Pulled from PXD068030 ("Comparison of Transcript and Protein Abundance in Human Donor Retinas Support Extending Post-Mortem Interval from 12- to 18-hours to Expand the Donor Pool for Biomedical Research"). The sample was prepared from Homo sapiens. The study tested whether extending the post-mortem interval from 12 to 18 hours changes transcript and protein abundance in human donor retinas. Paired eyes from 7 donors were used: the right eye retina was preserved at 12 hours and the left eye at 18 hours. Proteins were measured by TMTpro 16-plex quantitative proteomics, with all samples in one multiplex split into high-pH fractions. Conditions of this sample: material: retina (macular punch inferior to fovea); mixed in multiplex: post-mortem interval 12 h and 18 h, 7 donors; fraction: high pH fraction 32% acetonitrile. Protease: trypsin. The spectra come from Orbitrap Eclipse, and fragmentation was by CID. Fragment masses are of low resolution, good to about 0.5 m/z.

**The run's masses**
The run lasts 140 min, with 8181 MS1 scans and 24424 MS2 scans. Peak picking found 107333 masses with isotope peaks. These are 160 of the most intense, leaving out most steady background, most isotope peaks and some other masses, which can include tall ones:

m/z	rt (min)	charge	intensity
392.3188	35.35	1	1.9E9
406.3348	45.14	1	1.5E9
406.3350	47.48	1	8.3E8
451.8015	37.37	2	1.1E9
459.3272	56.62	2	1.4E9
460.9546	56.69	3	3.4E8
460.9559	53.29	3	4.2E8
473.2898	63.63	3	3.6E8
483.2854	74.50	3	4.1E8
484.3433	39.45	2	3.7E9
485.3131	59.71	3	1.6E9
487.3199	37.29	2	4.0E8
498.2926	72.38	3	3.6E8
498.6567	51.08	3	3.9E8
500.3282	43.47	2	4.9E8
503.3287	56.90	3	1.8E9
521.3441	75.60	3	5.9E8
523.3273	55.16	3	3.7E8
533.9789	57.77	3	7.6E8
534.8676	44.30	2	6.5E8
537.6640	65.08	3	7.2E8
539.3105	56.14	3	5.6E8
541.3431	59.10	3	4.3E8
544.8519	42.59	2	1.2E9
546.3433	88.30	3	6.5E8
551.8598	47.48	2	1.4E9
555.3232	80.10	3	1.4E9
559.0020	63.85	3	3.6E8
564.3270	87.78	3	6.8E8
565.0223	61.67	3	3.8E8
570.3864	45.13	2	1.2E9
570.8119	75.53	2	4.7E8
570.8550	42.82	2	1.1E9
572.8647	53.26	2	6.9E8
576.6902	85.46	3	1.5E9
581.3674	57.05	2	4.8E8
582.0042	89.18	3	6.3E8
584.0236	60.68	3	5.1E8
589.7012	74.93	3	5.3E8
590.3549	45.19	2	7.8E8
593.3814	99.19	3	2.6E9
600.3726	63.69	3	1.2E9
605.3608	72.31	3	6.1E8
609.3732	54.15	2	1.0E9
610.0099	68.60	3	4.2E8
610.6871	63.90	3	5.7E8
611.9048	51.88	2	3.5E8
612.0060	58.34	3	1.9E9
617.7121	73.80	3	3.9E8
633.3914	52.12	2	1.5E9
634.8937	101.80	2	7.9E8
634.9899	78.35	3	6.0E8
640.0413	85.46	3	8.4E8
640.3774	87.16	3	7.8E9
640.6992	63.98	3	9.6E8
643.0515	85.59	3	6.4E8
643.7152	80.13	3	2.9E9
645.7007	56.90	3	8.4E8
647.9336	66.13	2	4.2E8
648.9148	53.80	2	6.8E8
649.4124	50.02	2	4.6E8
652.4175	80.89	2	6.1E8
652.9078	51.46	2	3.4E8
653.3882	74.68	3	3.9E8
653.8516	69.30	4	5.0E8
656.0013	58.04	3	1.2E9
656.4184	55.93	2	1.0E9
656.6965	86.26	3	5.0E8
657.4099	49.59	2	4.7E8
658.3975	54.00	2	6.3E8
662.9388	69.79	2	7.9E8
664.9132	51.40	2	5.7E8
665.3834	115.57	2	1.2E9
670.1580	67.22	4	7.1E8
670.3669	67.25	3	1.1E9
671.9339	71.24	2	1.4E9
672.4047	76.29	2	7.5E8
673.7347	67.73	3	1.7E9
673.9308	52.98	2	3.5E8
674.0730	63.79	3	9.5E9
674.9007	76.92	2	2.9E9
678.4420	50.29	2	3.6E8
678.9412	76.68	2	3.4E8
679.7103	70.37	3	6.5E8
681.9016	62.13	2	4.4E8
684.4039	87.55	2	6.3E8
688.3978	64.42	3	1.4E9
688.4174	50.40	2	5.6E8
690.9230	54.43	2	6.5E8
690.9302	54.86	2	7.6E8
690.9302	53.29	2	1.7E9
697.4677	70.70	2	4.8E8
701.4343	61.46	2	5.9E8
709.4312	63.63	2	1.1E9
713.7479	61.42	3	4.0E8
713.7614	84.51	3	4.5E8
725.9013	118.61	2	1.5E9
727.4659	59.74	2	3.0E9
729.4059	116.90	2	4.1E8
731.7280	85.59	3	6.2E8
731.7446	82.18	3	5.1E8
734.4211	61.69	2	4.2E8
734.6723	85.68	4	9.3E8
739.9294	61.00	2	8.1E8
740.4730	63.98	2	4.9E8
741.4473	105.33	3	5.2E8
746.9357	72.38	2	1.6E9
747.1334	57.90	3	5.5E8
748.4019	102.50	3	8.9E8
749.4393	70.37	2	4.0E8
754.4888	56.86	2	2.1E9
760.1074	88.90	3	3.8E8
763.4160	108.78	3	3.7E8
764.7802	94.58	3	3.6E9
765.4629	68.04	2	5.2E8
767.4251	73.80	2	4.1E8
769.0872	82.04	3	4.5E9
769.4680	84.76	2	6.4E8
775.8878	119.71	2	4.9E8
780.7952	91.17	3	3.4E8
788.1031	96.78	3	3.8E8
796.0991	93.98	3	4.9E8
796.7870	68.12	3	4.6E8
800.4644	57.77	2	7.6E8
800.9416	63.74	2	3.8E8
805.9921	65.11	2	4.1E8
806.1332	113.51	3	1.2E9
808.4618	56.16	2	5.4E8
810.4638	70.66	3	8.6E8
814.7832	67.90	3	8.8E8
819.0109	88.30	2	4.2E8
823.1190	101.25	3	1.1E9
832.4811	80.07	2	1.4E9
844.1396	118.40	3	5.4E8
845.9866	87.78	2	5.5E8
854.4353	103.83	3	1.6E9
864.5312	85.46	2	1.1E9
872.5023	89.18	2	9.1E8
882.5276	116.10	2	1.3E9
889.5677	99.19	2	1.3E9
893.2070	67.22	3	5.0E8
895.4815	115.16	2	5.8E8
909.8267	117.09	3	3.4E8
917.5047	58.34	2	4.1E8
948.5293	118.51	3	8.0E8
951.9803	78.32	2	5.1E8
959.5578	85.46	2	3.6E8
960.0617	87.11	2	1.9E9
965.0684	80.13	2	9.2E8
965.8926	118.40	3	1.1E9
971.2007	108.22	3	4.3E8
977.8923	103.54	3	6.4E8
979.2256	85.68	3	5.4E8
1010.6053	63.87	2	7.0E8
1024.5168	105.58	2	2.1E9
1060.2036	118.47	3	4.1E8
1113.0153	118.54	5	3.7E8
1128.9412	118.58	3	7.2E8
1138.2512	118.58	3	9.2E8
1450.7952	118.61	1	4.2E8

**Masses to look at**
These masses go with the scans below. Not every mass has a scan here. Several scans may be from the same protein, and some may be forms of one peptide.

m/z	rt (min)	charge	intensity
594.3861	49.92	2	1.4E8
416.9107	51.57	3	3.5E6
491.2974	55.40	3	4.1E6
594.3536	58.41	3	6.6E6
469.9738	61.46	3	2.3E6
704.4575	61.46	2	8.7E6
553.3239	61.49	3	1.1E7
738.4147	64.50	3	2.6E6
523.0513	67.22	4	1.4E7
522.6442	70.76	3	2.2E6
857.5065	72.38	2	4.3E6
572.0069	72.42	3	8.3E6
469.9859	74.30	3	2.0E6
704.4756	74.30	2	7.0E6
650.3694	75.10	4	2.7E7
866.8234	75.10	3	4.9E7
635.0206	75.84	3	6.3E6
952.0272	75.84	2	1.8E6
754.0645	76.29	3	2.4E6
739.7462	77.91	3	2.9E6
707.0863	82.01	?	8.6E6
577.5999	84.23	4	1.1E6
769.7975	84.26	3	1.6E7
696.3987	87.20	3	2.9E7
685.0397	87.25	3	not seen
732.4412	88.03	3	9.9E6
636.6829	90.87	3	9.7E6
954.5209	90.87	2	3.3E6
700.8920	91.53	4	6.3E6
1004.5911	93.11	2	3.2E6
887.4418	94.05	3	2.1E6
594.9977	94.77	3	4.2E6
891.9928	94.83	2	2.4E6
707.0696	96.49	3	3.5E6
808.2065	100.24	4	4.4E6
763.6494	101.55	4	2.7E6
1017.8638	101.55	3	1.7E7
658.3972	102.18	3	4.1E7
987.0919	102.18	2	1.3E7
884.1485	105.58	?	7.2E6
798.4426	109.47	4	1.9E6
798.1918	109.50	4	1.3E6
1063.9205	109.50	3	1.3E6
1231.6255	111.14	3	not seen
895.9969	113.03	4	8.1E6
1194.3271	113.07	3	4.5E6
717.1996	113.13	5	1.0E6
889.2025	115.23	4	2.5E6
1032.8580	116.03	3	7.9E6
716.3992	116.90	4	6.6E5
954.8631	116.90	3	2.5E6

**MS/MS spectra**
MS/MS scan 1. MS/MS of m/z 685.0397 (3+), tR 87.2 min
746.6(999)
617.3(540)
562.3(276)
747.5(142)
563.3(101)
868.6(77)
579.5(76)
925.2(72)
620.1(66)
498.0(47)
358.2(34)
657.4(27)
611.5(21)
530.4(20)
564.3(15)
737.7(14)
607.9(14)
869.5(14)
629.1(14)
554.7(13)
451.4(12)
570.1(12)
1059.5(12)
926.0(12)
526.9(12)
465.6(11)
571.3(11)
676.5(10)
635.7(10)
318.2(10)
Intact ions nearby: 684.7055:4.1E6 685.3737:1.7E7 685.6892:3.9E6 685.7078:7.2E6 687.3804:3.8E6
Proposed peptide: no peptide assigned

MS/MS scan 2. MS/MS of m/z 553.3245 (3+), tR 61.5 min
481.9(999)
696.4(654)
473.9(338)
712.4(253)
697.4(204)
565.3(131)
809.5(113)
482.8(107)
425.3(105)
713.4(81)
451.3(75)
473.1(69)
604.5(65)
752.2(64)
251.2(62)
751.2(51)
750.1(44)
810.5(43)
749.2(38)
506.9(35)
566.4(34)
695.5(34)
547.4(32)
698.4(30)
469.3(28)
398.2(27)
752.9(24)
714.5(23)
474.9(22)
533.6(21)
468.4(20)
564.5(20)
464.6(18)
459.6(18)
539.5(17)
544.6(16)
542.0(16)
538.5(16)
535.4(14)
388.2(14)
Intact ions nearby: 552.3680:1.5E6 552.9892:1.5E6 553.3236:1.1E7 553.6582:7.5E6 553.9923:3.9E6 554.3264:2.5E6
Proposed peptide: (tmtpro)-YIDIHFNK(tmtpro), 99%
Matched peaks:
  425.3 y4++
  451.3 y1
  468.4 b1
  473.9 b5++
  481.9 y5++
  565.3 y2
  566.4 y2 isotope
  604.5 b7++
  695.5 y3-NH3
  696.4 b3
  697.4 b3 isotope
  712.4 y3
  713.4 y3 isotope
  809.5 b4
  810.5 b4 isotope

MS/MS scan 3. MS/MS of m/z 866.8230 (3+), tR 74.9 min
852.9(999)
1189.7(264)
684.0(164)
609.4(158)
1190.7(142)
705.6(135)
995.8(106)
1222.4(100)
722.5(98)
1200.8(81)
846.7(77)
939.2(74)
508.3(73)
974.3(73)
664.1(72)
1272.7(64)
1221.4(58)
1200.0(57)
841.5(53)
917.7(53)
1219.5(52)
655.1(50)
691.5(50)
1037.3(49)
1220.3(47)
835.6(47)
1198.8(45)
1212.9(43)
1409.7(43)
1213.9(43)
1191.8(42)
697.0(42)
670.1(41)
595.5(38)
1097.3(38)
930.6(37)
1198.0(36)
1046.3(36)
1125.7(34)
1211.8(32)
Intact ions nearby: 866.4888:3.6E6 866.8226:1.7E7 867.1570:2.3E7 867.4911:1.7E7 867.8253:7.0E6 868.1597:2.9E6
Proposed peptide: (tmtpro)-TGTYRQ(deam)LFHPEQLITGK(tmtpro), 90%
Matched peaks:
  508.3 y2
  595.5 y8++
  609.4 y3
  705.6 b9++
  722.5 y4
  835.6 y5
  939.2 b13++
  995.8 b14++
  1097.3 y16++
  1125.7 b7
  1189.7 y8
  1190.7 y8 isotope
  1272.7 b8
  1409.7 b9

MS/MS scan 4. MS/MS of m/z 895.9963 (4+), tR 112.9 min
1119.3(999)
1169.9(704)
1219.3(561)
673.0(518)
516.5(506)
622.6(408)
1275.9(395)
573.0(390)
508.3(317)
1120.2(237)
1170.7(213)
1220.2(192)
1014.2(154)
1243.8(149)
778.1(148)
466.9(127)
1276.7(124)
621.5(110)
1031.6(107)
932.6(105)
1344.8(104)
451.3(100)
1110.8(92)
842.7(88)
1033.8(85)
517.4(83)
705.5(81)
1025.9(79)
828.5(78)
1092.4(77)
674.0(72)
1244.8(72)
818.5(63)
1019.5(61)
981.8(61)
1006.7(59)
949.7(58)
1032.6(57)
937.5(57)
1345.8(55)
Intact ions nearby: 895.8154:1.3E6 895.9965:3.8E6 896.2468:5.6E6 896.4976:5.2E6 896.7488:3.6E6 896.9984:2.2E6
Proposed peptide: (tmtpro)-VLSTLNVLVTPELLETGVEC(cam)TASNDLGK(tmtpro), 99%
Matched peaks:
  451.3 y1
  466.9 b6++
  508.3 y2
  516.5 b7++
  573.0 b8++
  621.5 y3
  622.6 b9++
  673.0 b10++
  705.5 b4
  778.1 y12++
  818.5 b5
  828.5 y13++
  842.7 b13++
  932.6 b6
  937.5 y6
  949.7 y15++
  1014.2 b16++
  1031.6 b7
  1032.6 b7 isotope
  1033.8 b17-H2O++
  1092.4 b18++
  1119.3 y18++
  1169.9 y19++
  1219.3 y20++
  1243.8 b9
  1244.8 b9 isotope
  1275.9 y21++
  1344.8 b10
  1345.8 b10 isotope

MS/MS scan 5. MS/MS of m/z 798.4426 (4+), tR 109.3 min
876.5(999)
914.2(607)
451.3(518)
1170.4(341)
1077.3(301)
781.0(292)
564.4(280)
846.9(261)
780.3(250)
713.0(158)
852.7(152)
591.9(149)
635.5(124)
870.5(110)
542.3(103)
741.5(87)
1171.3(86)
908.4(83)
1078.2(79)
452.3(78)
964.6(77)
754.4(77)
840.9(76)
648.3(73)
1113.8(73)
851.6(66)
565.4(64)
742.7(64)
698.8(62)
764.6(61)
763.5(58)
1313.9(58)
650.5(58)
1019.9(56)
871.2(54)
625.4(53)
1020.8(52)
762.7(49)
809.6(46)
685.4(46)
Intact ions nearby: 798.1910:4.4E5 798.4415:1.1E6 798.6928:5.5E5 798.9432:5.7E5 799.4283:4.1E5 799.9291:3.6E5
Proposed peptide: (tmtpro)-AFNTLLPNLEEIEHLNWSEALK(tmtpro) picked at isotope +1, 90%
Matched peaks:
  451.3 y1
  452.3 y1 isotope
  564.4 y2
  565.4 y2 isotope
  591.9 y12+++
  635.5 y3
  764.6 y4
  964.6 b6
  1019.9 b15++
  1077.3 b16++
  1113.8 y16++
  1170.4 y17++ or b17++
  1313.9 b20++

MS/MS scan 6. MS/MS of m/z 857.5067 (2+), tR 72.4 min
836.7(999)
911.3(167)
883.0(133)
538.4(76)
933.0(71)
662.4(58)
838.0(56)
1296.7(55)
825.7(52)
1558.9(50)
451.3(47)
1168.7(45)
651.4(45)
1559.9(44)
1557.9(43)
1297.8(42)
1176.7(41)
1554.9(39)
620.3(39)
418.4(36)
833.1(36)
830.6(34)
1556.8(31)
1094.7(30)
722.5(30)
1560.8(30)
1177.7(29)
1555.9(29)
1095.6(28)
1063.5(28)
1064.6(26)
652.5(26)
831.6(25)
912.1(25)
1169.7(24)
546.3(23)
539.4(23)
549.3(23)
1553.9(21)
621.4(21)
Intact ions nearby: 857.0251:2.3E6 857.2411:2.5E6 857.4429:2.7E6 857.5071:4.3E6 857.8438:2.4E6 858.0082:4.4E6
Proposed peptide: (tmtpro)-ISDLC(cam)VALSK(tmtpro), 90%
Matched peaks:
  418.4 b1
  451.3 y1
  538.4 y2
  539.4 y2 isotope
  620.3 b3
  621.4 b3 isotope
  651.4 y3
  722.5 y4
  1063.5 b7
  1094.7 y7
  1176.7 b8
  1177.7 b8 isotope
  1296.7 y9
  1297.8 y9 isotope

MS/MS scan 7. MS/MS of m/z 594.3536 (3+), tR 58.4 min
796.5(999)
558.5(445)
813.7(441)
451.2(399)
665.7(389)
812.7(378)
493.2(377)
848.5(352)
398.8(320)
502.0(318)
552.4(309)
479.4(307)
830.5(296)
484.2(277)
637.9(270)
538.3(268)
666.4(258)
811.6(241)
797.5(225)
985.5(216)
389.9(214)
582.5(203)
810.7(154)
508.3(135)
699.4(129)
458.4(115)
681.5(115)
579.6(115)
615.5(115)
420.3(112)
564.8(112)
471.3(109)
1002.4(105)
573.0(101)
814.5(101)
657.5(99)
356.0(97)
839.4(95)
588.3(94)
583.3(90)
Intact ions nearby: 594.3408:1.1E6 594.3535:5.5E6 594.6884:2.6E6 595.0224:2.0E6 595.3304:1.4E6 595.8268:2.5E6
Proposed peptide: (tmtpro)-DILTTHPFTK(tmtpro), 99%
Matched peaks:
  398.8 y4++
  420.3 b1
  451.2 y1
  458.4 y5-H2O++
  484.2 b6-H2O++
  493.2 b6++
  552.4 y2
  615.5 b8++
  665.7 b9++
  681.5 y9++
  699.4 y3
  796.5 y4
  797.5 y4 isotope
  830.5 b5-H2O
  848.5 b5
  985.5 b6

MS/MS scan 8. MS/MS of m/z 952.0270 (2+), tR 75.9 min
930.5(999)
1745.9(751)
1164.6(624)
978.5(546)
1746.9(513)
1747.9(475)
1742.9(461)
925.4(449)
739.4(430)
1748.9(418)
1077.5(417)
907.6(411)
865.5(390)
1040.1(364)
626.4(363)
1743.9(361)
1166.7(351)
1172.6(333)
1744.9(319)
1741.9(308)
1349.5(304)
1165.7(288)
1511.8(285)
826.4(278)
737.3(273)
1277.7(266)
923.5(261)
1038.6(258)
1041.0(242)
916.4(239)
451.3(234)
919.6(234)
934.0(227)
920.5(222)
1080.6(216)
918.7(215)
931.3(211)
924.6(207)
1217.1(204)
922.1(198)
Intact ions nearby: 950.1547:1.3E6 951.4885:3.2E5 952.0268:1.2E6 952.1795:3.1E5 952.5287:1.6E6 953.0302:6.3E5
Proposed peptide: (tmtpro)-SSFISVLQTSSSSLR, 99%
Matched peaks:
  451.3 a2
  626.4 b3
  737.3 y7
  739.4 b4
  826.4 b5
  865.5 y8
  907.6 b6-H2O
  925.4 b6
  978.5 y9
  1038.6 b7
  1077.5 y10
  1164.6 y11
  1165.7 y11 isotope
  1166.7 b8
  1277.7 y12
  1511.8 y14

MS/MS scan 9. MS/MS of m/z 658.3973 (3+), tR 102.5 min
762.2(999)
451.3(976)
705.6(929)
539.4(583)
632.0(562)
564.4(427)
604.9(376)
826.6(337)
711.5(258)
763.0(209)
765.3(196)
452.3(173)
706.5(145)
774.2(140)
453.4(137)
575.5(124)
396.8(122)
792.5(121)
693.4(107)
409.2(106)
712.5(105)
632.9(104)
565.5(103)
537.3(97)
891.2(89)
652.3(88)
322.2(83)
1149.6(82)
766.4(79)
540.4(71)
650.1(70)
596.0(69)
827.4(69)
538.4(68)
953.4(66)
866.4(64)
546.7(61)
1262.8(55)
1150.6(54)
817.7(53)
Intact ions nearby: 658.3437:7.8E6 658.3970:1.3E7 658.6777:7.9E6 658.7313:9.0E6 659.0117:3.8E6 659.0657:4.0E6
Proposed peptide: AVQQPDGLAVLGIFLK(tmtpro), 90%
Matched peaks:
  409.2 b4-H2O
  451.3 y1
  452.3 y1 isotope
  564.4 y2
  565.5 y2 isotope
  575.5 b12++
  632.0 b13++
  693.4 y3-H2O
  705.6 b14++
  711.5 y3
  712.5 y3 isotope
  762.2 b15++
  774.2 y12++
  1149.6 b12
  1150.6 b12 isotope
  1262.8 b13

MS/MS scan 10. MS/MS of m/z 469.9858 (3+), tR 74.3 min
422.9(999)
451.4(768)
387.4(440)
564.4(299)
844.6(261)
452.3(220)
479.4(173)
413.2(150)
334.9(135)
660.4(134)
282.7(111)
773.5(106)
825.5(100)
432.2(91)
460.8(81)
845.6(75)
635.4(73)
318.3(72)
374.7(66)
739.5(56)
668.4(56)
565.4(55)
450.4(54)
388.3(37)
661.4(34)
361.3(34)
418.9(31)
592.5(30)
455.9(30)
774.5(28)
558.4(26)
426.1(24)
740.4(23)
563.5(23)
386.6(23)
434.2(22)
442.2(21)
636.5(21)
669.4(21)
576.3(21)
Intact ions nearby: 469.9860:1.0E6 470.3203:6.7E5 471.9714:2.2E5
Proposed peptide: (tmtpro)-ELILAIK(tmtpro), 85%; (tmtpro)-ELLLALK(tmtpro), 15%
Matched peaks (first sequence):
  282.7 y2++
  318.3 y3++
  387.4 b4++
  422.9 b5++
  434.2 b1
  451.4 y1
  452.3 y1 isotope
  479.4 b6++
  564.4 y2
  565.4 y2 isotope
  635.4 y3
  636.5 y3 isotope
  660.4 b3
  661.4 b3 isotope
  773.5 b4
  774.5 b4 isotope
  844.6 b5
  845.6 b5 isotope

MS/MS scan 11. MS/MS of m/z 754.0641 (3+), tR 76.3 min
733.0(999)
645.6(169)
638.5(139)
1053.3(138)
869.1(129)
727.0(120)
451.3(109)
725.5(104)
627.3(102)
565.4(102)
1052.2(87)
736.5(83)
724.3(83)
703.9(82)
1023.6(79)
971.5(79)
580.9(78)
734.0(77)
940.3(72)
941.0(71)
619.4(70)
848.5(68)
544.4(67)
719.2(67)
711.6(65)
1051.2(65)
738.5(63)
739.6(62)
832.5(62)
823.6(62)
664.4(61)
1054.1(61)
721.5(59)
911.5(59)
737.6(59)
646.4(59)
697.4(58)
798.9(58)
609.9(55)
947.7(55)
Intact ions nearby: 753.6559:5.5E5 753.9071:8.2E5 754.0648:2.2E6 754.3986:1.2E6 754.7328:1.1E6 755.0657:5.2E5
Proposed peptide: (tmtpro)-VVMEFLHEC(cam)M(ox)VNK(tmtpro), 99%
Matched peaks:
  451.3 y1
  565.4 y2
  619.4 y7++
  645.6 b8++
  664.4 y3
  725.5 b9++
  798.9 b10++
  848.5 b11++
  971.5 y5
  1023.6 b6

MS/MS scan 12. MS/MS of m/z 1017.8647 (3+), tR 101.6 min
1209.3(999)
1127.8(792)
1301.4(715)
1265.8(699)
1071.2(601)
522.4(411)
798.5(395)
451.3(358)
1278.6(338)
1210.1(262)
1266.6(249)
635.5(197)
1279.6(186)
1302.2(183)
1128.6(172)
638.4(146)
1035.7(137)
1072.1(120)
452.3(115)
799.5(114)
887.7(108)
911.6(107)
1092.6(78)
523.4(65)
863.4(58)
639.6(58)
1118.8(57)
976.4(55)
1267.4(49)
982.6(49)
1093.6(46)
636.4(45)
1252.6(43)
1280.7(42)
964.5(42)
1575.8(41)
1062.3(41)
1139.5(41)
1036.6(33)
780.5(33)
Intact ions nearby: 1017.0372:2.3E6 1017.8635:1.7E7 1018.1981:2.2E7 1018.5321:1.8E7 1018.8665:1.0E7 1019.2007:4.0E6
Proposed peptide: (tmtpro)-FWPTQQWPAEDTDYAIYLAK(tmtpro), 99%
Matched peaks:
  451.3 y1
  522.4 y2
  523.4 y2 isotope
  635.5 y3
  636.4 y3 isotope
  638.4 b2
  780.5 y4-H2O
  798.5 y4
  799.5 y4 isotope
  887.7 y13++
  911.6 y5
  964.5 b5
  982.6 y6
  1035.7 b14++ or y15-H2O++
  1071.2 b15++
  1092.6 b6
  1093.6 b6 isotope
  1127.8 b16++
  1209.3 b17++
  1265.8 b18++
  1278.6 b7
  1279.6 b7 isotope
  1301.4 b19++
  1575.8 b10

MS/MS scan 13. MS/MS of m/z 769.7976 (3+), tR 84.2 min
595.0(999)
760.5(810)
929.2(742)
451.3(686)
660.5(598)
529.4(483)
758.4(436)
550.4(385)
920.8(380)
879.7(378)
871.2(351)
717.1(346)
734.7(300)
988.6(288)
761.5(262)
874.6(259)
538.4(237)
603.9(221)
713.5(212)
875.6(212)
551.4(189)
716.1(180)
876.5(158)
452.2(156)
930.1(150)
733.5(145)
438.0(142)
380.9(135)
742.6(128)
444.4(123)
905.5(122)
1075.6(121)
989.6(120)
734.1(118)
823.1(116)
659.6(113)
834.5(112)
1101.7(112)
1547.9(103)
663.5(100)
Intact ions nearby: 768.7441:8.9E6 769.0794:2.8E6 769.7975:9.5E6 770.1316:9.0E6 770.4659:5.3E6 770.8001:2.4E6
Proposed peptide: (tmtpro)-ESVLTATSILNNPIVK(tmtpro), 99%
Matched peaks:
  380.9 y4++
  438.0 y5++
  451.3 y1
  452.2 y1 isotope
  538.4 b8-H2O++
  550.4 y2
  551.4 y2 isotope
  595.0 b9-H2O++
  603.9 b9++
  660.5 b10++
  663.5 y3
  733.5 b4
  742.6 y4-H2O
  760.5 y4
  761.5 y4 isotope
  823.1 b13++
  834.5 b5
  874.6 y5
  879.7 b14++
  905.5 b6
  929.2 b15++
  988.6 y6
  989.6 y6 isotope
  1075.6 b8-H2O
  1101.7 y7
  1547.9 b12

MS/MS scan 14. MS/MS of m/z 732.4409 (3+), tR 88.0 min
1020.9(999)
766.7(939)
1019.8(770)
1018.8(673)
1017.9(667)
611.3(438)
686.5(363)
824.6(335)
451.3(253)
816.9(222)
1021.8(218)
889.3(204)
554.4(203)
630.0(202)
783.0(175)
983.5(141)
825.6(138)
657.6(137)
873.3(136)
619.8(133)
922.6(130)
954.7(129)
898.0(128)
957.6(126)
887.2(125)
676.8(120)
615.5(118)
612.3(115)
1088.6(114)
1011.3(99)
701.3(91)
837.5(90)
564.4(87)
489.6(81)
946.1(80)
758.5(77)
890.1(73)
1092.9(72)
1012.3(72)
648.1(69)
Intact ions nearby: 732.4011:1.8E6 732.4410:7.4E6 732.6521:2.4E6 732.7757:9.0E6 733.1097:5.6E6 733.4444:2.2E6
Proposed peptide: (tmtpro)-LK(tmtpro)QEMGGIVTELIR, 99%
Matched peaks:
  554.4 b4++
  676.8 b7++
  783.0 b9++
  824.6 b10-H2O++
  898.0 b11++
  954.7 b12++
  957.6 y9
  1011.3 b13++
  1088.6 y10

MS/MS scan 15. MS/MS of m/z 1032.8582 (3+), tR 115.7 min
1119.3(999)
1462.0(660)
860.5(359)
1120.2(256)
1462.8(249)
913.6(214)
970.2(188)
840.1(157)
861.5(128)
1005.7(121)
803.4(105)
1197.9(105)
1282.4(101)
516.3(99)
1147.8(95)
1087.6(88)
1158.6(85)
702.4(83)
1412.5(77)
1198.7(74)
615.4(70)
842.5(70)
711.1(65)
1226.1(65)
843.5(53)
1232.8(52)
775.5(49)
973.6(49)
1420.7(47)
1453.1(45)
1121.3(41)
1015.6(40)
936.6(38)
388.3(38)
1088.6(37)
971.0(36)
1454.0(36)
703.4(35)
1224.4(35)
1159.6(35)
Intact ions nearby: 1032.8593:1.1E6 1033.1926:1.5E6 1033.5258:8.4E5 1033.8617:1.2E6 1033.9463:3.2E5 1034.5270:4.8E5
Proposed peptide: (tmtpro)-MGSENLNEQLEEFLANIGTSVQNVR, 90%
Matched peaks:
  388.3 y3
  516.3 y4
  615.4 y5
  702.4 y6
  703.4 y6 isotope
  803.4 y7
  840.1 b12++
  842.5 y8-H2O
  860.5 y8
  861.5 y8 isotope
  913.6 b13++
  936.6 b6
  970.2 b14++
  973.6 y9
  1005.7 b15++
  1087.6 y10
  1088.6 y10 isotope
  1119.3 b17++
  1147.8 b18++
  1158.6 y11
  1159.6 y11 isotope
  1197.9 b19++
  1232.8 b20-H2O++
  1282.4 b21-H2O++
  1420.7 b10
  1462.0 b24++

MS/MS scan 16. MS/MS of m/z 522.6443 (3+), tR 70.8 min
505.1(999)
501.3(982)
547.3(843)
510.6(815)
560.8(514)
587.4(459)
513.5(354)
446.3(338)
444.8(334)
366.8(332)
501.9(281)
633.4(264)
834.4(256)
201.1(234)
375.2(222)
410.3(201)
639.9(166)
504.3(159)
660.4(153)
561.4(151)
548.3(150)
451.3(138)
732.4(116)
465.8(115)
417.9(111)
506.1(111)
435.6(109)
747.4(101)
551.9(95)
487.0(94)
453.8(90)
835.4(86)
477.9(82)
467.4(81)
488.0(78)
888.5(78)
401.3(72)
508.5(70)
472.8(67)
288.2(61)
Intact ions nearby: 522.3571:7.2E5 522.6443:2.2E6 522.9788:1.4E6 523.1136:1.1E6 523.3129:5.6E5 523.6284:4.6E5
Proposed peptide: (tmtpro)-SQIVSSITASLR, 99%
Matched peaks:
  288.2 y2
  366.8 b4++
  375.2 y3
  410.3 b5++
  417.9 y8++
  444.8 b6-H2O++
  446.3 y4
  453.8 b6++
  467.4 y9++
  501.3 b7-H2O++
  510.6 b7++
  547.3 y5
  548.3 y5 isotope
  551.9 b8-H2O++
  560.8 b8++
  587.4 b9-H2O++
  633.4 b3
  639.9 b10++
  660.4 y6
  732.4 b4
  747.4 y7
  834.4 y8
  835.4 y8 isotope
  888.5 b6-H2O

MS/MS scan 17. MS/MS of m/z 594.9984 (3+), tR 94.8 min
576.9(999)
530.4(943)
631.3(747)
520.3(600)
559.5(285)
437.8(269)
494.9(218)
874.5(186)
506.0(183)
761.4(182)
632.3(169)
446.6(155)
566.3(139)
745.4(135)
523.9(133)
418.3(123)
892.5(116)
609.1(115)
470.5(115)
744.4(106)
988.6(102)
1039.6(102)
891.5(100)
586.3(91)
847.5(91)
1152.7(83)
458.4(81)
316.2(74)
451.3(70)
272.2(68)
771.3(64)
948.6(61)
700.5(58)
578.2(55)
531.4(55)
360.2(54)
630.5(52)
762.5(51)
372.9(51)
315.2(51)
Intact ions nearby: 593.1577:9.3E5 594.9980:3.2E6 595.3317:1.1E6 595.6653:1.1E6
Proposed peptide: (tmtpro)-VLEVFFIPM(ox)DPR, 90%
Matched peaks:
  272.2 y2
  316.2 y5++
  372.9 y6++
  576.9 b7++
  631.3 y5
  632.3 y5 isotope
  744.4 y6
  745.4 b4
  874.5 b5-H2O
  891.5 y7
  892.5 b5
  1039.6 b6
  1152.7 b7

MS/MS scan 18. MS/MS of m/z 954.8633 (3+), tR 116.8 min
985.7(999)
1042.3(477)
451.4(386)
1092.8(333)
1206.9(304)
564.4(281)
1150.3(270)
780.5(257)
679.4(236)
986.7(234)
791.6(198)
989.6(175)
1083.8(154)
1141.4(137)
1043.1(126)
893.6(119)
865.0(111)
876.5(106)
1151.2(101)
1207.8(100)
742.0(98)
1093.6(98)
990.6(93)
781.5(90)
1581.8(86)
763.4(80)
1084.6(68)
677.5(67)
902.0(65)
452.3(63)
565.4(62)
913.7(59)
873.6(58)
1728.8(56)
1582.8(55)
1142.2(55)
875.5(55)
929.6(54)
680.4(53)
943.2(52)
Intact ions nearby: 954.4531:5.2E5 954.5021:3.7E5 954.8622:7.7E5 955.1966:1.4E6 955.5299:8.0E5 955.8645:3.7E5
Proposed peptide: (tmtpro)-DANSALLSNYEVFQLLTDLK(tmtpro), 99%
Matched peaks:
  451.4 y1
  452.3 y1 isotope
  564.4 y2
  565.4 y2 isotope
  677.5 b10++
  679.4 y3
  680.4 y3 isotope
  742.0 b11++
  763.4 b5
  780.5 y4
  781.5 y4 isotope
  791.6 b12++
  865.0 b13++
  875.5 y5-H2O
  876.5 b6
  893.6 y5
  985.7 b15++
  989.6 b7
  990.6 b7 isotope
  1042.3 b16++
  1083.8 b17-H2O++
  1092.8 b17++
  1141.4 b18-H2O++
  1150.3 b18++
  1206.9 b19++
  1581.8 b12
  1582.8 b12 isotope
  1728.8 b13

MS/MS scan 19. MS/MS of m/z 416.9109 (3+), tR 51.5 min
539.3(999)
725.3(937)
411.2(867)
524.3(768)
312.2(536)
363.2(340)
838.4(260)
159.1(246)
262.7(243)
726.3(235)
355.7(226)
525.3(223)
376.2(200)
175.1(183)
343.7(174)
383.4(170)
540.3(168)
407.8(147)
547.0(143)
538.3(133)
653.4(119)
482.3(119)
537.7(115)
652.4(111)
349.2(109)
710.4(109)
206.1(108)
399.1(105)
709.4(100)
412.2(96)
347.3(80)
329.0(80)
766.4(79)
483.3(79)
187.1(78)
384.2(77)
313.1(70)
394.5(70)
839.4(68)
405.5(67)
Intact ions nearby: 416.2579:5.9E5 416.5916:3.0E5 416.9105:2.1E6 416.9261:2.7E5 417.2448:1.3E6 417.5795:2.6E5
Proposed peptide: (tmtpro)-AYWLVHR, 99%
Matched peaks:
  159.1 imm W
  175.1 y1
  206.1 y3++
  262.7 y4++
  312.2 y2
  355.7 y5++
  363.2 b3++
  376.2 b1
  411.2 y3
  412.2 y3 isotope
  524.3 y4
  525.3 y4 isotope
  537.7 b6++
  539.3 b2
  540.3 b2 isotope
  710.4 y5
  725.3 b3
  726.3 b3 isotope
  838.4 b4
  839.4 b4 isotope

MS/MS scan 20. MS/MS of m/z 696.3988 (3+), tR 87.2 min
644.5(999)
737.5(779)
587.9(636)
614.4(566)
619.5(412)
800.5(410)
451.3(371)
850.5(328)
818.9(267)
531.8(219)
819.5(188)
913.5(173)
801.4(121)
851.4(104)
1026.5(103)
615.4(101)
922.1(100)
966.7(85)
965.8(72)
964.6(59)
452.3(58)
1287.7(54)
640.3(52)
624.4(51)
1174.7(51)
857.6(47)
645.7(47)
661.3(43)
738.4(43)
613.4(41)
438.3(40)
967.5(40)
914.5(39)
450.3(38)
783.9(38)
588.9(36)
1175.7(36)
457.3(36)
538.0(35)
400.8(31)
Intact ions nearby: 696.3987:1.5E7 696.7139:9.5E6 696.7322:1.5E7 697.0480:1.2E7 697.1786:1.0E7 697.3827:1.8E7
Proposed peptide: (tmtpro)-N(deam)GYPIPQVIWYK(tmtpro), 95%
Matched peaks:
  400.8 y3++
  451.3 y1
  452.3 y1 isotope
  457.3 y4++
  587.9 b8++
  614.4 y2
  615.4 y2 isotope
  619.5 y7++
  640.3 b3
  644.5 b9++
  737.5 b10++ or b4
  800.5 y3
  801.4 y3 isotope
  818.9 b11++
  850.5 b5
  851.4 b5 isotope
  913.5 y4
  914.5 y4 isotope
  1174.7 b8
  1175.7 b8 isotope
  1287.7 b9

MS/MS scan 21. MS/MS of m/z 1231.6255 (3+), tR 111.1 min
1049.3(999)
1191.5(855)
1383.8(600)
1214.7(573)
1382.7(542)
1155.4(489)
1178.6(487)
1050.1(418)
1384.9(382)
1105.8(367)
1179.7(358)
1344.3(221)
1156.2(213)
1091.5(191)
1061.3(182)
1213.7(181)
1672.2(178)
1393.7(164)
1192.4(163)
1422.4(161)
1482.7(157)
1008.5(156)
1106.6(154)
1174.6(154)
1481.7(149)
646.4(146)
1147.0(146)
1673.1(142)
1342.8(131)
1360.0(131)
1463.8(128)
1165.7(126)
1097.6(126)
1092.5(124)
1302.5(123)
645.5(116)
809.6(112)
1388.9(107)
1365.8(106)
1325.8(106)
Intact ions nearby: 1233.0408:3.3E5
Proposed peptide: (tmtpro)-DLLYAQGLGDITDMTNALVGM(ox)SPSSSLSALSSR picked at isotope +2, 90%
Matched peaks:
  646.4 b3
  809.6 b4
  1008.5 b6
  1049.3 b17++
  1091.5 y11
  1092.5 y11 isotope
  1105.8 b18++
  1155.4 b19++
  1174.6 b20-H2O++
  1178.6 y12 or b8
  1325.8 y13
  1365.8 y14-NH3
  1382.7 y14
  1383.8 b24-H2O++
  1463.8 b11
  1481.7 y15
  1482.7 y15 isotope
  1672.2 b30++

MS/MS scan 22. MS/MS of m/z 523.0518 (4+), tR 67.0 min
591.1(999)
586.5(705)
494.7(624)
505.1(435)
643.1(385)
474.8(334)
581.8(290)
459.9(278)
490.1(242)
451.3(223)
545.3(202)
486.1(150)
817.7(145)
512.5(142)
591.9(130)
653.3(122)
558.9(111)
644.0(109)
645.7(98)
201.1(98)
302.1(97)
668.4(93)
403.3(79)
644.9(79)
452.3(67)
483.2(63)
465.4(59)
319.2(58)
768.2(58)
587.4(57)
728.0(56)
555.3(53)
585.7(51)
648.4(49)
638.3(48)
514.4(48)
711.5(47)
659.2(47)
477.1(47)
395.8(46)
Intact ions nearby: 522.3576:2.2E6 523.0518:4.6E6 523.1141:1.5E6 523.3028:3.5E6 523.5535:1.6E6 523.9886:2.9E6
Proposed peptide: (tmtpro)-K(tmtpro)YAAELHLVHWN, 99%
Matched peaks:
  302.1 y2-NH3
  319.2 y2
  403.3 y6++
  459.9 y7++
  474.8 b7+++
  512.5 b8+++
  555.3 y4
  586.5 b5++
  591.1 b10+++
  643.1 b6++
  653.3 b11+++
  668.4 y5
  711.5 b7++
  768.2 b8++
  817.7 b9++

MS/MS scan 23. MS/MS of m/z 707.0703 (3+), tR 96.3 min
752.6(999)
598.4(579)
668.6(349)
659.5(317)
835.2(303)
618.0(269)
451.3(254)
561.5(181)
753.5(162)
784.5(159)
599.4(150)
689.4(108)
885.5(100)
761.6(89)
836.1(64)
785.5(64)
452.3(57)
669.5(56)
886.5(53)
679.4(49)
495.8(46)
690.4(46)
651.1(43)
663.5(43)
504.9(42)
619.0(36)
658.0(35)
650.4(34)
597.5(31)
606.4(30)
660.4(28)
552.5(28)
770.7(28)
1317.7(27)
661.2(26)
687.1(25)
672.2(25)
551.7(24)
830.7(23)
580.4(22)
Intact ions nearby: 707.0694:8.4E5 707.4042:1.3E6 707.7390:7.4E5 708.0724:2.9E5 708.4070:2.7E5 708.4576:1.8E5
Proposed peptide: (tmtpro)-DVTDTTALITWFK(tmtpro), 90%
Matched peaks:
  451.3 y1
  452.3 y1 isotope
  495.8 b7-H2O++
  504.9 b7++
  552.5 b8-H2O++
  561.5 b8++
  580.4 y2-H2O
  598.4 y2
  599.4 y2 isotope
  618.0 b9++
  659.5 b10-H2O++
  668.6 b10++
  752.6 b11-H2O++
  761.6 b11++
  784.5 y3
  785.5 y3 isotope
  835.2 b12++
  885.5 y4
  886.5 y4 isotope
  1317.7 b10-H2O

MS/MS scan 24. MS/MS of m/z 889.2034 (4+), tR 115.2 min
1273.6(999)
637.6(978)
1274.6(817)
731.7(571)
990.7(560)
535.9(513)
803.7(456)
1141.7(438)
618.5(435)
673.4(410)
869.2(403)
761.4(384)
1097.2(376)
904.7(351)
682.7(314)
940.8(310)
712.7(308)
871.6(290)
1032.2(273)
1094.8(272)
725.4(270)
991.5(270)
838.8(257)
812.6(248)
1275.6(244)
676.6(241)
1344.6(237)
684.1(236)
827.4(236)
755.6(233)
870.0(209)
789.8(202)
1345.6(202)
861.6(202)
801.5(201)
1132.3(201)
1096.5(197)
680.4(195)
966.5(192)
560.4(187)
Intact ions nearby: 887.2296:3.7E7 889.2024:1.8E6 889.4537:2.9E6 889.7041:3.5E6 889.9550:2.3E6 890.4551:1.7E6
Proposed peptide: (tmtpro)-ALALGASTVM(ox)MGSLLAATTEAPGEYFFSDGVR, 70%; (tmtpro)-ALALGASTVMM(ox)GSLLAATTEAPGEYFFSDGVR, 15%
Matched peaks (first sequence):
  560.4 b3 or y9++
  637.6 y11++
  673.4 b4
  680.4 y6
  684.1 b11++
  801.5 b6
  827.4 y7
  904.7 b16++
  990.7 b18++ or y8
  1032.2 b19-H2O++
  1094.8 y21++
  1096.5 b20-H2O++
  1132.3 b21-H2O++
  1273.6 y11
  1274.6 y11 isotope
  1344.6 y12
  1345.6 y12 isotope

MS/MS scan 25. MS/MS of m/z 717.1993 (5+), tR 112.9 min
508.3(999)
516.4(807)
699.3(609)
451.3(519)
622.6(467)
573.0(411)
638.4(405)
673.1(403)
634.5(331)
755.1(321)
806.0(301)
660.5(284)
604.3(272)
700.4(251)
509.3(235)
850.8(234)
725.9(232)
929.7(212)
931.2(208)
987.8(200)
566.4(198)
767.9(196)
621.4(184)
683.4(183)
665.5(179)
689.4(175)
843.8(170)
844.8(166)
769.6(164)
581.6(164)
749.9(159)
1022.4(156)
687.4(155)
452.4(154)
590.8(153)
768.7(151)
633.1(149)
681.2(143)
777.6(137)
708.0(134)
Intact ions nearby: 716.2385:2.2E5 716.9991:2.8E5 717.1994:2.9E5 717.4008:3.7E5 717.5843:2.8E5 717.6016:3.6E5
Proposed peptide: (tmtpro)-VLSTLNVLVTPELLETGVEC(cam)TASNDLGK(tmtpro) picked at isotope +1, 60%
Matched peaks:
  451.3 y1
  452.4 y1 isotope
  508.3 y2
  509.3 y2 isotope
  604.3 b3
  621.4 y3
  673.1 b10++
  687.4 b4-H2O

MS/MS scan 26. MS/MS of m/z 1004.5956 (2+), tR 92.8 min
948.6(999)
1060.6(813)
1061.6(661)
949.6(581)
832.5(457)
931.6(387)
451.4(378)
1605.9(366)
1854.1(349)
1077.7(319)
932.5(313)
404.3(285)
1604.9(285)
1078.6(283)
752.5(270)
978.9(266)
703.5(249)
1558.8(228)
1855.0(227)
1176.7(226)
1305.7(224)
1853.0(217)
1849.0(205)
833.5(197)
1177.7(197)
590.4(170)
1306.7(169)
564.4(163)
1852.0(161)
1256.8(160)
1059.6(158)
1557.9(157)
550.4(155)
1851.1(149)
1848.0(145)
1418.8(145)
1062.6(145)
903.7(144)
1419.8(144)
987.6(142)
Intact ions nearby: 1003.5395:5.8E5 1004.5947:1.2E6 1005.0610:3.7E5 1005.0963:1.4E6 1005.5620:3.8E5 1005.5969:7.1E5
Proposed peptide: (tmtpro)-VWLEVEPVGMLK(tmtpro), 99%
Matched peaks:
  404.3 b1
  451.4 y1
  564.4 y2
  590.4 b2
  703.5 b3
  752.5 y4
  832.5 b4
  903.7 a5
  931.6 b5
  948.6 y6
  949.6 y6 isotope
  1059.6 y7-H2O
  1060.6 b6
  1061.6 b6 isotope
  1077.7 y7
  1176.7 y8
  1177.7 y8 isotope
  1256.8 b8
  1305.7 y9
  1306.7 y9 isotope
  1418.8 y10
  1419.8 y10 isotope
  1557.9 b11
  1604.9 y11

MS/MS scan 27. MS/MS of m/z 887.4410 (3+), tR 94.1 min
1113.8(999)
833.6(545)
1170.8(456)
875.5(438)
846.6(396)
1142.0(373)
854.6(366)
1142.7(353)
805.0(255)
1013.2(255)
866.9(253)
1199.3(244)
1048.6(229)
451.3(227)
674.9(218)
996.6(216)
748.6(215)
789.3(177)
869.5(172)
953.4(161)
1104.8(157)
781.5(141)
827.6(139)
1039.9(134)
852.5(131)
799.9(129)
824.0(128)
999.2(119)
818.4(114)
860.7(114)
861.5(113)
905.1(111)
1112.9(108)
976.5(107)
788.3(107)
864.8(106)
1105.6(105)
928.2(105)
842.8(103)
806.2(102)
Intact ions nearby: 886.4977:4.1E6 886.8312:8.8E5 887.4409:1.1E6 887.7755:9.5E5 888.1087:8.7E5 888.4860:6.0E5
Proposed peptide: (tmtpro)-LADQC(cam)TGLQGFLVFHSFGGGTGS, 90%
Matched peaks:
  748.6 b11++
  788.3 y9-H2O
  805.0 b12++
  854.6 b13++
  928.2 b14++
  953.4 y10
  976.5 b6-NH3
  996.6 b15++
  1113.8 b17++
  1142.0 b18++
  1170.8 b19++
  1199.3 b20++

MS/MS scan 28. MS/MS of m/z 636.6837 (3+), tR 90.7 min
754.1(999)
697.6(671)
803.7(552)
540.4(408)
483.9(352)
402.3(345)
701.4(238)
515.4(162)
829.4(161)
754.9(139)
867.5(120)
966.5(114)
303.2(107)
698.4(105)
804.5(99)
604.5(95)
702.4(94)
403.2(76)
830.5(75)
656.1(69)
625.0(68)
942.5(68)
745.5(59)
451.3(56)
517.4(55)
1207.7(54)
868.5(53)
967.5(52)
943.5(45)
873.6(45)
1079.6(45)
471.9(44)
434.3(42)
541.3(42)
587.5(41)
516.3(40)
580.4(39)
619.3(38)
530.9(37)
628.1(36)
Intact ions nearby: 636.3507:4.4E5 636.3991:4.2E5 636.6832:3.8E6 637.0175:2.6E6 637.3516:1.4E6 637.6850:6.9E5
Proposed peptide: (tmtpro)-AMTGSDVLQWIVQR, 99%
Matched peaks:
  303.2 y2
  402.3 y3
  403.2 y3 isotope
  471.9 y7++
  483.9 b7++
  515.4 y4
  516.3 y4 isotope
  540.4 b8++
  580.4 a3
  604.5 b9++
  697.6 b10++
  701.4 y5
  702.4 y5 isotope
  754.1 b11++
  803.7 b12++
  829.4 y6
  830.5 y6 isotope
  867.5 b6
  868.5 b6 isotope
  942.5 y7
  943.5 y7 isotope
  966.5 b7
  967.5 b7 isotope
  1079.6 b8
  1207.7 b9

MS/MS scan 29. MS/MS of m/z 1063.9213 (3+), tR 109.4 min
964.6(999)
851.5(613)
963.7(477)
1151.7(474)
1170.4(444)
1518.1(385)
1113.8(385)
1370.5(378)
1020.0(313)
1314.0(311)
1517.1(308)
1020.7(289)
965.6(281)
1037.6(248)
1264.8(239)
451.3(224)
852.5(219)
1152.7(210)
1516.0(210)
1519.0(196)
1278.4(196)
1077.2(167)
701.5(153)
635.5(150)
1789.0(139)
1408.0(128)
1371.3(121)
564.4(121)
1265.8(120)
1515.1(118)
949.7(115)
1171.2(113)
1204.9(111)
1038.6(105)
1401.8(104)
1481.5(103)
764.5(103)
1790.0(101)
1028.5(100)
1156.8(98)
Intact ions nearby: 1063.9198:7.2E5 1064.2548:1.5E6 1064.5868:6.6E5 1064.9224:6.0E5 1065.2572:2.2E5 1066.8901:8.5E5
Proposed peptide: (tmtpro)-AFNTLLPNLEEIEHLNWSEALK(tmtpro), 99%
Matched peaks:
  451.3 y1
  564.4 y2
  635.5 y3
  701.5 y9++
  764.5 y4
  851.5 y5 or b5
  963.7 b14++
  964.6 b6
  965.6 b6 isotope
  1020.0 b15++
  1037.6 y6
  1038.6 y6 isotope
  1077.2 b16++
  1113.8 y16++
  1151.7 y7
  1152.7 y7 isotope
  1170.4 y17++ or b17++
  1204.9 b18-H2O++
  1264.8 y8
  1265.8 y8 isotope
  1278.4 b19++
  1314.0 b20++
  1370.5 b21++
  1401.8 y9
  1408.0 y21++
  1789.0 b13
  1790.0 b13 isotope

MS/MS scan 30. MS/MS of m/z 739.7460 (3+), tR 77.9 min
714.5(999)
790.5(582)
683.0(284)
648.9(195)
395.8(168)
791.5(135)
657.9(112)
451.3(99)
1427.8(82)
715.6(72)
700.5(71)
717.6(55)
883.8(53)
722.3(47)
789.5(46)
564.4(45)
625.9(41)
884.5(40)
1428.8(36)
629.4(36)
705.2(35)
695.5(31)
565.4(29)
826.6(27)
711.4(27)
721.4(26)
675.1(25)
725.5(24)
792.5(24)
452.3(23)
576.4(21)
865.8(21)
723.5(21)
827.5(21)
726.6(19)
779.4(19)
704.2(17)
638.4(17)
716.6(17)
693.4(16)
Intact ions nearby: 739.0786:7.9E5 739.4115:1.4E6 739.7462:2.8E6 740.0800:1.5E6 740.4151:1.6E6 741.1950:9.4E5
Proposed peptide: (tmtpro)-VFAPYAC(cam)GSGIPEIK(tmtpro), 90%
Matched peaks:
  395.8 y4++
  451.3 y1
  564.4 y2
  629.4 b9++
  648.9 b10-H2O++
  657.9 b10++
  693.4 y3
  714.5 b11++
  789.5 y12-H2O++
  790.5 y4
  791.5 y4 isotope
  1427.8 b11
  1428.8 b11 isotope

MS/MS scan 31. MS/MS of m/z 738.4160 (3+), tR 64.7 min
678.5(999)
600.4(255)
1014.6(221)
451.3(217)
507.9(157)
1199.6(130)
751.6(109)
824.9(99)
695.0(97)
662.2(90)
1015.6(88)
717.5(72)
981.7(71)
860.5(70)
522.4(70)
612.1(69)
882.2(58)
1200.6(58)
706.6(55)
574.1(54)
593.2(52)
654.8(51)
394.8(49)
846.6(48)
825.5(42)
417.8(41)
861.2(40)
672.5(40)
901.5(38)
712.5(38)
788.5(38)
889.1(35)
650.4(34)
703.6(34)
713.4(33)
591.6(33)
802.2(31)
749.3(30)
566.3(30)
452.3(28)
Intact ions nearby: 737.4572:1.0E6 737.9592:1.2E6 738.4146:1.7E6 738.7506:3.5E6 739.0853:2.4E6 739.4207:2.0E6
Proposed peptide: unknown

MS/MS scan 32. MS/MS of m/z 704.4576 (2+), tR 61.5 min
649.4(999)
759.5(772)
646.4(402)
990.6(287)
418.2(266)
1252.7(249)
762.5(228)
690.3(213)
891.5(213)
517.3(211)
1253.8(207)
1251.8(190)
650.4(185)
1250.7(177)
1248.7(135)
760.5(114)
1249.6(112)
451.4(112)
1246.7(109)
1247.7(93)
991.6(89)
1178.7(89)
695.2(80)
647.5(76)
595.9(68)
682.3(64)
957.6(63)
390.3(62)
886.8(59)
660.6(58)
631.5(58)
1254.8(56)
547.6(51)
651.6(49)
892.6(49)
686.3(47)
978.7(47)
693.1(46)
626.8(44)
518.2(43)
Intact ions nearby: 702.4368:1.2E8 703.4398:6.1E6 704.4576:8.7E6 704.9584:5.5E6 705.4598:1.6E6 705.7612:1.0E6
Proposed peptide: (tmtpro)-LVEIPTK(tmtpro), 99%
Matched peaks:
  390.3 a1
  418.2 b1
  451.4 y1
  517.3 b2
  518.2 b2 isotope
  631.5 y3-H2O
  646.4 b3
  647.5 b3 isotope
  649.4 y3
  650.4 y3 isotope
  759.5 b4
  760.5 b4 isotope
  762.5 y4
  891.5 y5
  892.6 y5 isotope
  957.6 b6
  990.6 y6
  991.6 y6 isotope

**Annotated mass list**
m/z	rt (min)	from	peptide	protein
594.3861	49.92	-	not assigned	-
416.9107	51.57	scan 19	(tmtpro)-AYWLVHR	RGS9
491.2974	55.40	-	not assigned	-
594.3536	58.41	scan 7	(tmtpro)-DILTTHPFTK(tmtpro)	MYO7A
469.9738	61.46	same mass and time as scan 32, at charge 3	(tmtpro)-LVEIPTK(tmtpro)	RGS9
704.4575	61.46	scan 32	(tmtpro)-LVEIPTK(tmtpro)	RGS9
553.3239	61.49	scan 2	(tmtpro)-YIDIHFNK(tmtpro)	MYO7A
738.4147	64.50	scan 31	not assigned	-
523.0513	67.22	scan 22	(tmtpro)-K(tmtpro)YAAELHLVHWN	CA2 (or a close relative)
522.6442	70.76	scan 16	(tmtpro)-SQIVSSITASLR	TUBA1B (or a close relative)
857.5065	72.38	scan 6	(tmtpro)-ISDLC(cam)VALSK(tmtpro)	USP11
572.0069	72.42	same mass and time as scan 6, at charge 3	(tmtpro)-ISDLC(cam)VALSK(tmtpro)	USP11
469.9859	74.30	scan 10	(tmtpro)-ELILAIK(tmtpro)	CLCN4 (or a close relative)
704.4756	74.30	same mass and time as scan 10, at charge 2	(tmtpro)-ELILAIK(tmtpro)	CLCN4 (or a close relative)
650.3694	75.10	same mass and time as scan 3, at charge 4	(tmtpro)-TGTYRQ(deam)LFHPEQLITGK(tmtpro)	TUBA1B (or a close relative)
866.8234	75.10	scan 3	(tmtpro)-TGTYRQ(deam)LFHPEQLITGK(tmtpro)	TUBA1B (or a close relative)
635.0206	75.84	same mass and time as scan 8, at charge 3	(tmtpro)-SSFISVLQTSSSSLR	CD82
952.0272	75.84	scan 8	(tmtpro)-SSFISVLQTSSSSLR	CD82
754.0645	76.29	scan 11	(tmtpro)-VVMEFLHEC(cam)M(ox)VNK(tmtpro)	ZNF326
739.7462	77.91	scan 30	(tmtpro)-VFAPYAC(cam)GSGIPEIK(tmtpro)	CLCN4 (or a close relative)
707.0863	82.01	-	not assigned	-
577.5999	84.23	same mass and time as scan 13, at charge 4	(tmtpro)-ESVLTATSILNNPIVK(tmtpro)	ZNF326
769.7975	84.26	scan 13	(tmtpro)-ESVLTATSILNNPIVK(tmtpro)	ZNF326
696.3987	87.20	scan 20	(tmtpro)-N(deam)GYPIPQVIWYK(tmtpro)	MCAM
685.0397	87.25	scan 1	not assigned	-
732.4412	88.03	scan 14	(tmtpro)-LK(tmtpro)QEMGGIVTELIR	CD82
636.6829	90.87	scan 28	(tmtpro)-AMTGSDVLQWIVQR	RGS9
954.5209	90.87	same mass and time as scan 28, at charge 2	(tmtpro)-AMTGSDVLQWIVQR	RGS9
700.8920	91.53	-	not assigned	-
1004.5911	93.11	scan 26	(tmtpro)-VWLEVEPVGMLK(tmtpro)	MCAM
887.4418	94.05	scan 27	(tmtpro)-LADQC(cam)TGLQGFLVFHSFGGGTGS	TUBA1B (or a close relative)
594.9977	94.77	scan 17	(tmtpro)-VLEVFFIPM(ox)DPR	USP11
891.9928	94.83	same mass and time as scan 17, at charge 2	(tmtpro)-VLEVFFIPM(ox)DPR	USP11
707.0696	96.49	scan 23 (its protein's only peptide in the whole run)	(tmtpro)-DVTDTTALITWFK(tmtpro)	TNC (rests on one peptide)
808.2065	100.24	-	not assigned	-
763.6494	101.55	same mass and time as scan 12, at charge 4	(tmtpro)-FWPTQQWPAEDTDYAIYLAK(tmtpro)	RGS9
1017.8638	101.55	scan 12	(tmtpro)-FWPTQQWPAEDTDYAIYLAK(tmtpro)	RGS9
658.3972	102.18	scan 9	AVQQPDGLAVLGIFLK(tmtpro)	CA2
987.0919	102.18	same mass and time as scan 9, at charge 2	AVQQPDGLAVLGIFLK(tmtpro)	CA2
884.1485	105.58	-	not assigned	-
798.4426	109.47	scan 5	(tmtpro)-AFNTLLPNLEEIEHLNWSEALK(tmtpro) picked at isotope +1	ARHGAP5
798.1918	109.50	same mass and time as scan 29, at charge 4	(tmtpro)-AFNTLLPNLEEIEHLNWSEALK(tmtpro)	ARHGAP5
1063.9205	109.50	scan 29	(tmtpro)-AFNTLLPNLEEIEHLNWSEALK(tmtpro)	ARHGAP5
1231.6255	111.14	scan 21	(tmtpro)-DLLYAQGLGDITDMTNALVGM(ox)SPSSSLSALSSR picked at isotope +2	KIF1A
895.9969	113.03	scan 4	(tmtpro)-VLSTLNVLVTPELLETGVEC(cam)TASNDLGK(tmtpro)	MCAM
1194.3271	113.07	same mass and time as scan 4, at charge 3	(tmtpro)-VLSTLNVLVTPELLETGVEC(cam)TASNDLGK(tmtpro)	MCAM
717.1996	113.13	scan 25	(tmtpro)-VLSTLNVLVTPELLETGVEC(cam)TASNDLGK(tmtpro) picked at isotope +1 (uncertain)	MCAM, if the peptide is right
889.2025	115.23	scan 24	(tmtpro)-ALALGASTVM(ox)MGSLLAATTEAPGEYFFSDGVR (site uncertain)	IMPDH1
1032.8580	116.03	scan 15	(tmtpro)-MGSENLNEQLEEFLANIGTSVQNVR	APPL1
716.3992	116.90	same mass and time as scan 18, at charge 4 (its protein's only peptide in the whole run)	(tmtpro)-DANSALLSNYEVFQLLTDLK(tmtpro)	CRCP (rests on one peptide)
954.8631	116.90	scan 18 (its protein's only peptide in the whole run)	(tmtpro)-DANSALLSNYEVFQLLTDLK(tmtpro)	CRCP (rests on one peptide)

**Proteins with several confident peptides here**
- Scans 2 and 7: 2 peptides of Unconventional myosin-VIIa (MYO7A, Q13402). These scans cover residues 216-223 and 2147-2156 of its 2215 residues.
- Scans 3, 16 and 27: 3 peptides of Tubulin alpha-1B chain (TUBA1B, P68363). These scans cover residues 80-96, 125-147 and 232-243 of its 451 residues. Each could also come from a close relative.
- Scans 4, 20 and 26: 3 peptides of Cell surface glycoprotein MUC18 (MCAM, P43121). These scans cover residues 165-176, 252-263 and 480-507 of its 646 residues. Scan 25 may belong here too.
- Scans 6 and 17: 2 peptides of Ubiquitin carboxyl-terminal hydrolase 11 (USP11, P51784). These scans cover residues 495-506 and 522-531 of its 963 residues.
- Scans 8 and 14: 2 peptides of CD82 antigen (CD82, P27701). These scans cover residues 39-53 and 113-126 of its 267 residues.
- Scans 9 and 22: 2 peptides of Carbonic anhydrase 2 (CA2, P00918). These scans cover residues 113-124 and 133-148 of its 260 residues. 1 of the peptides could also come from a close relative.
- Scans 10 and 30: 2 peptides of H(+)/Cl(-) exchange transporter 4 (CLCN4, P51793). These scans cover residues 173-187 and 653-659 of its 760 residues. Each could also come from a close relative.
- Scans 11 and 13: 2 peptides of DBIRD complex subunit ZNF326 (ZNF326, Q5BKZ1). These scans cover residues 352-364 and 444-459 of its 582 residues.
- Scans 12, 19, 28 and 32: 4 peptides of Regulator of G-protein signaling 9 (RGS9, O75916). These scans cover residues 49-62, 108-127, 186-192 and 287-293 of its 674 residues.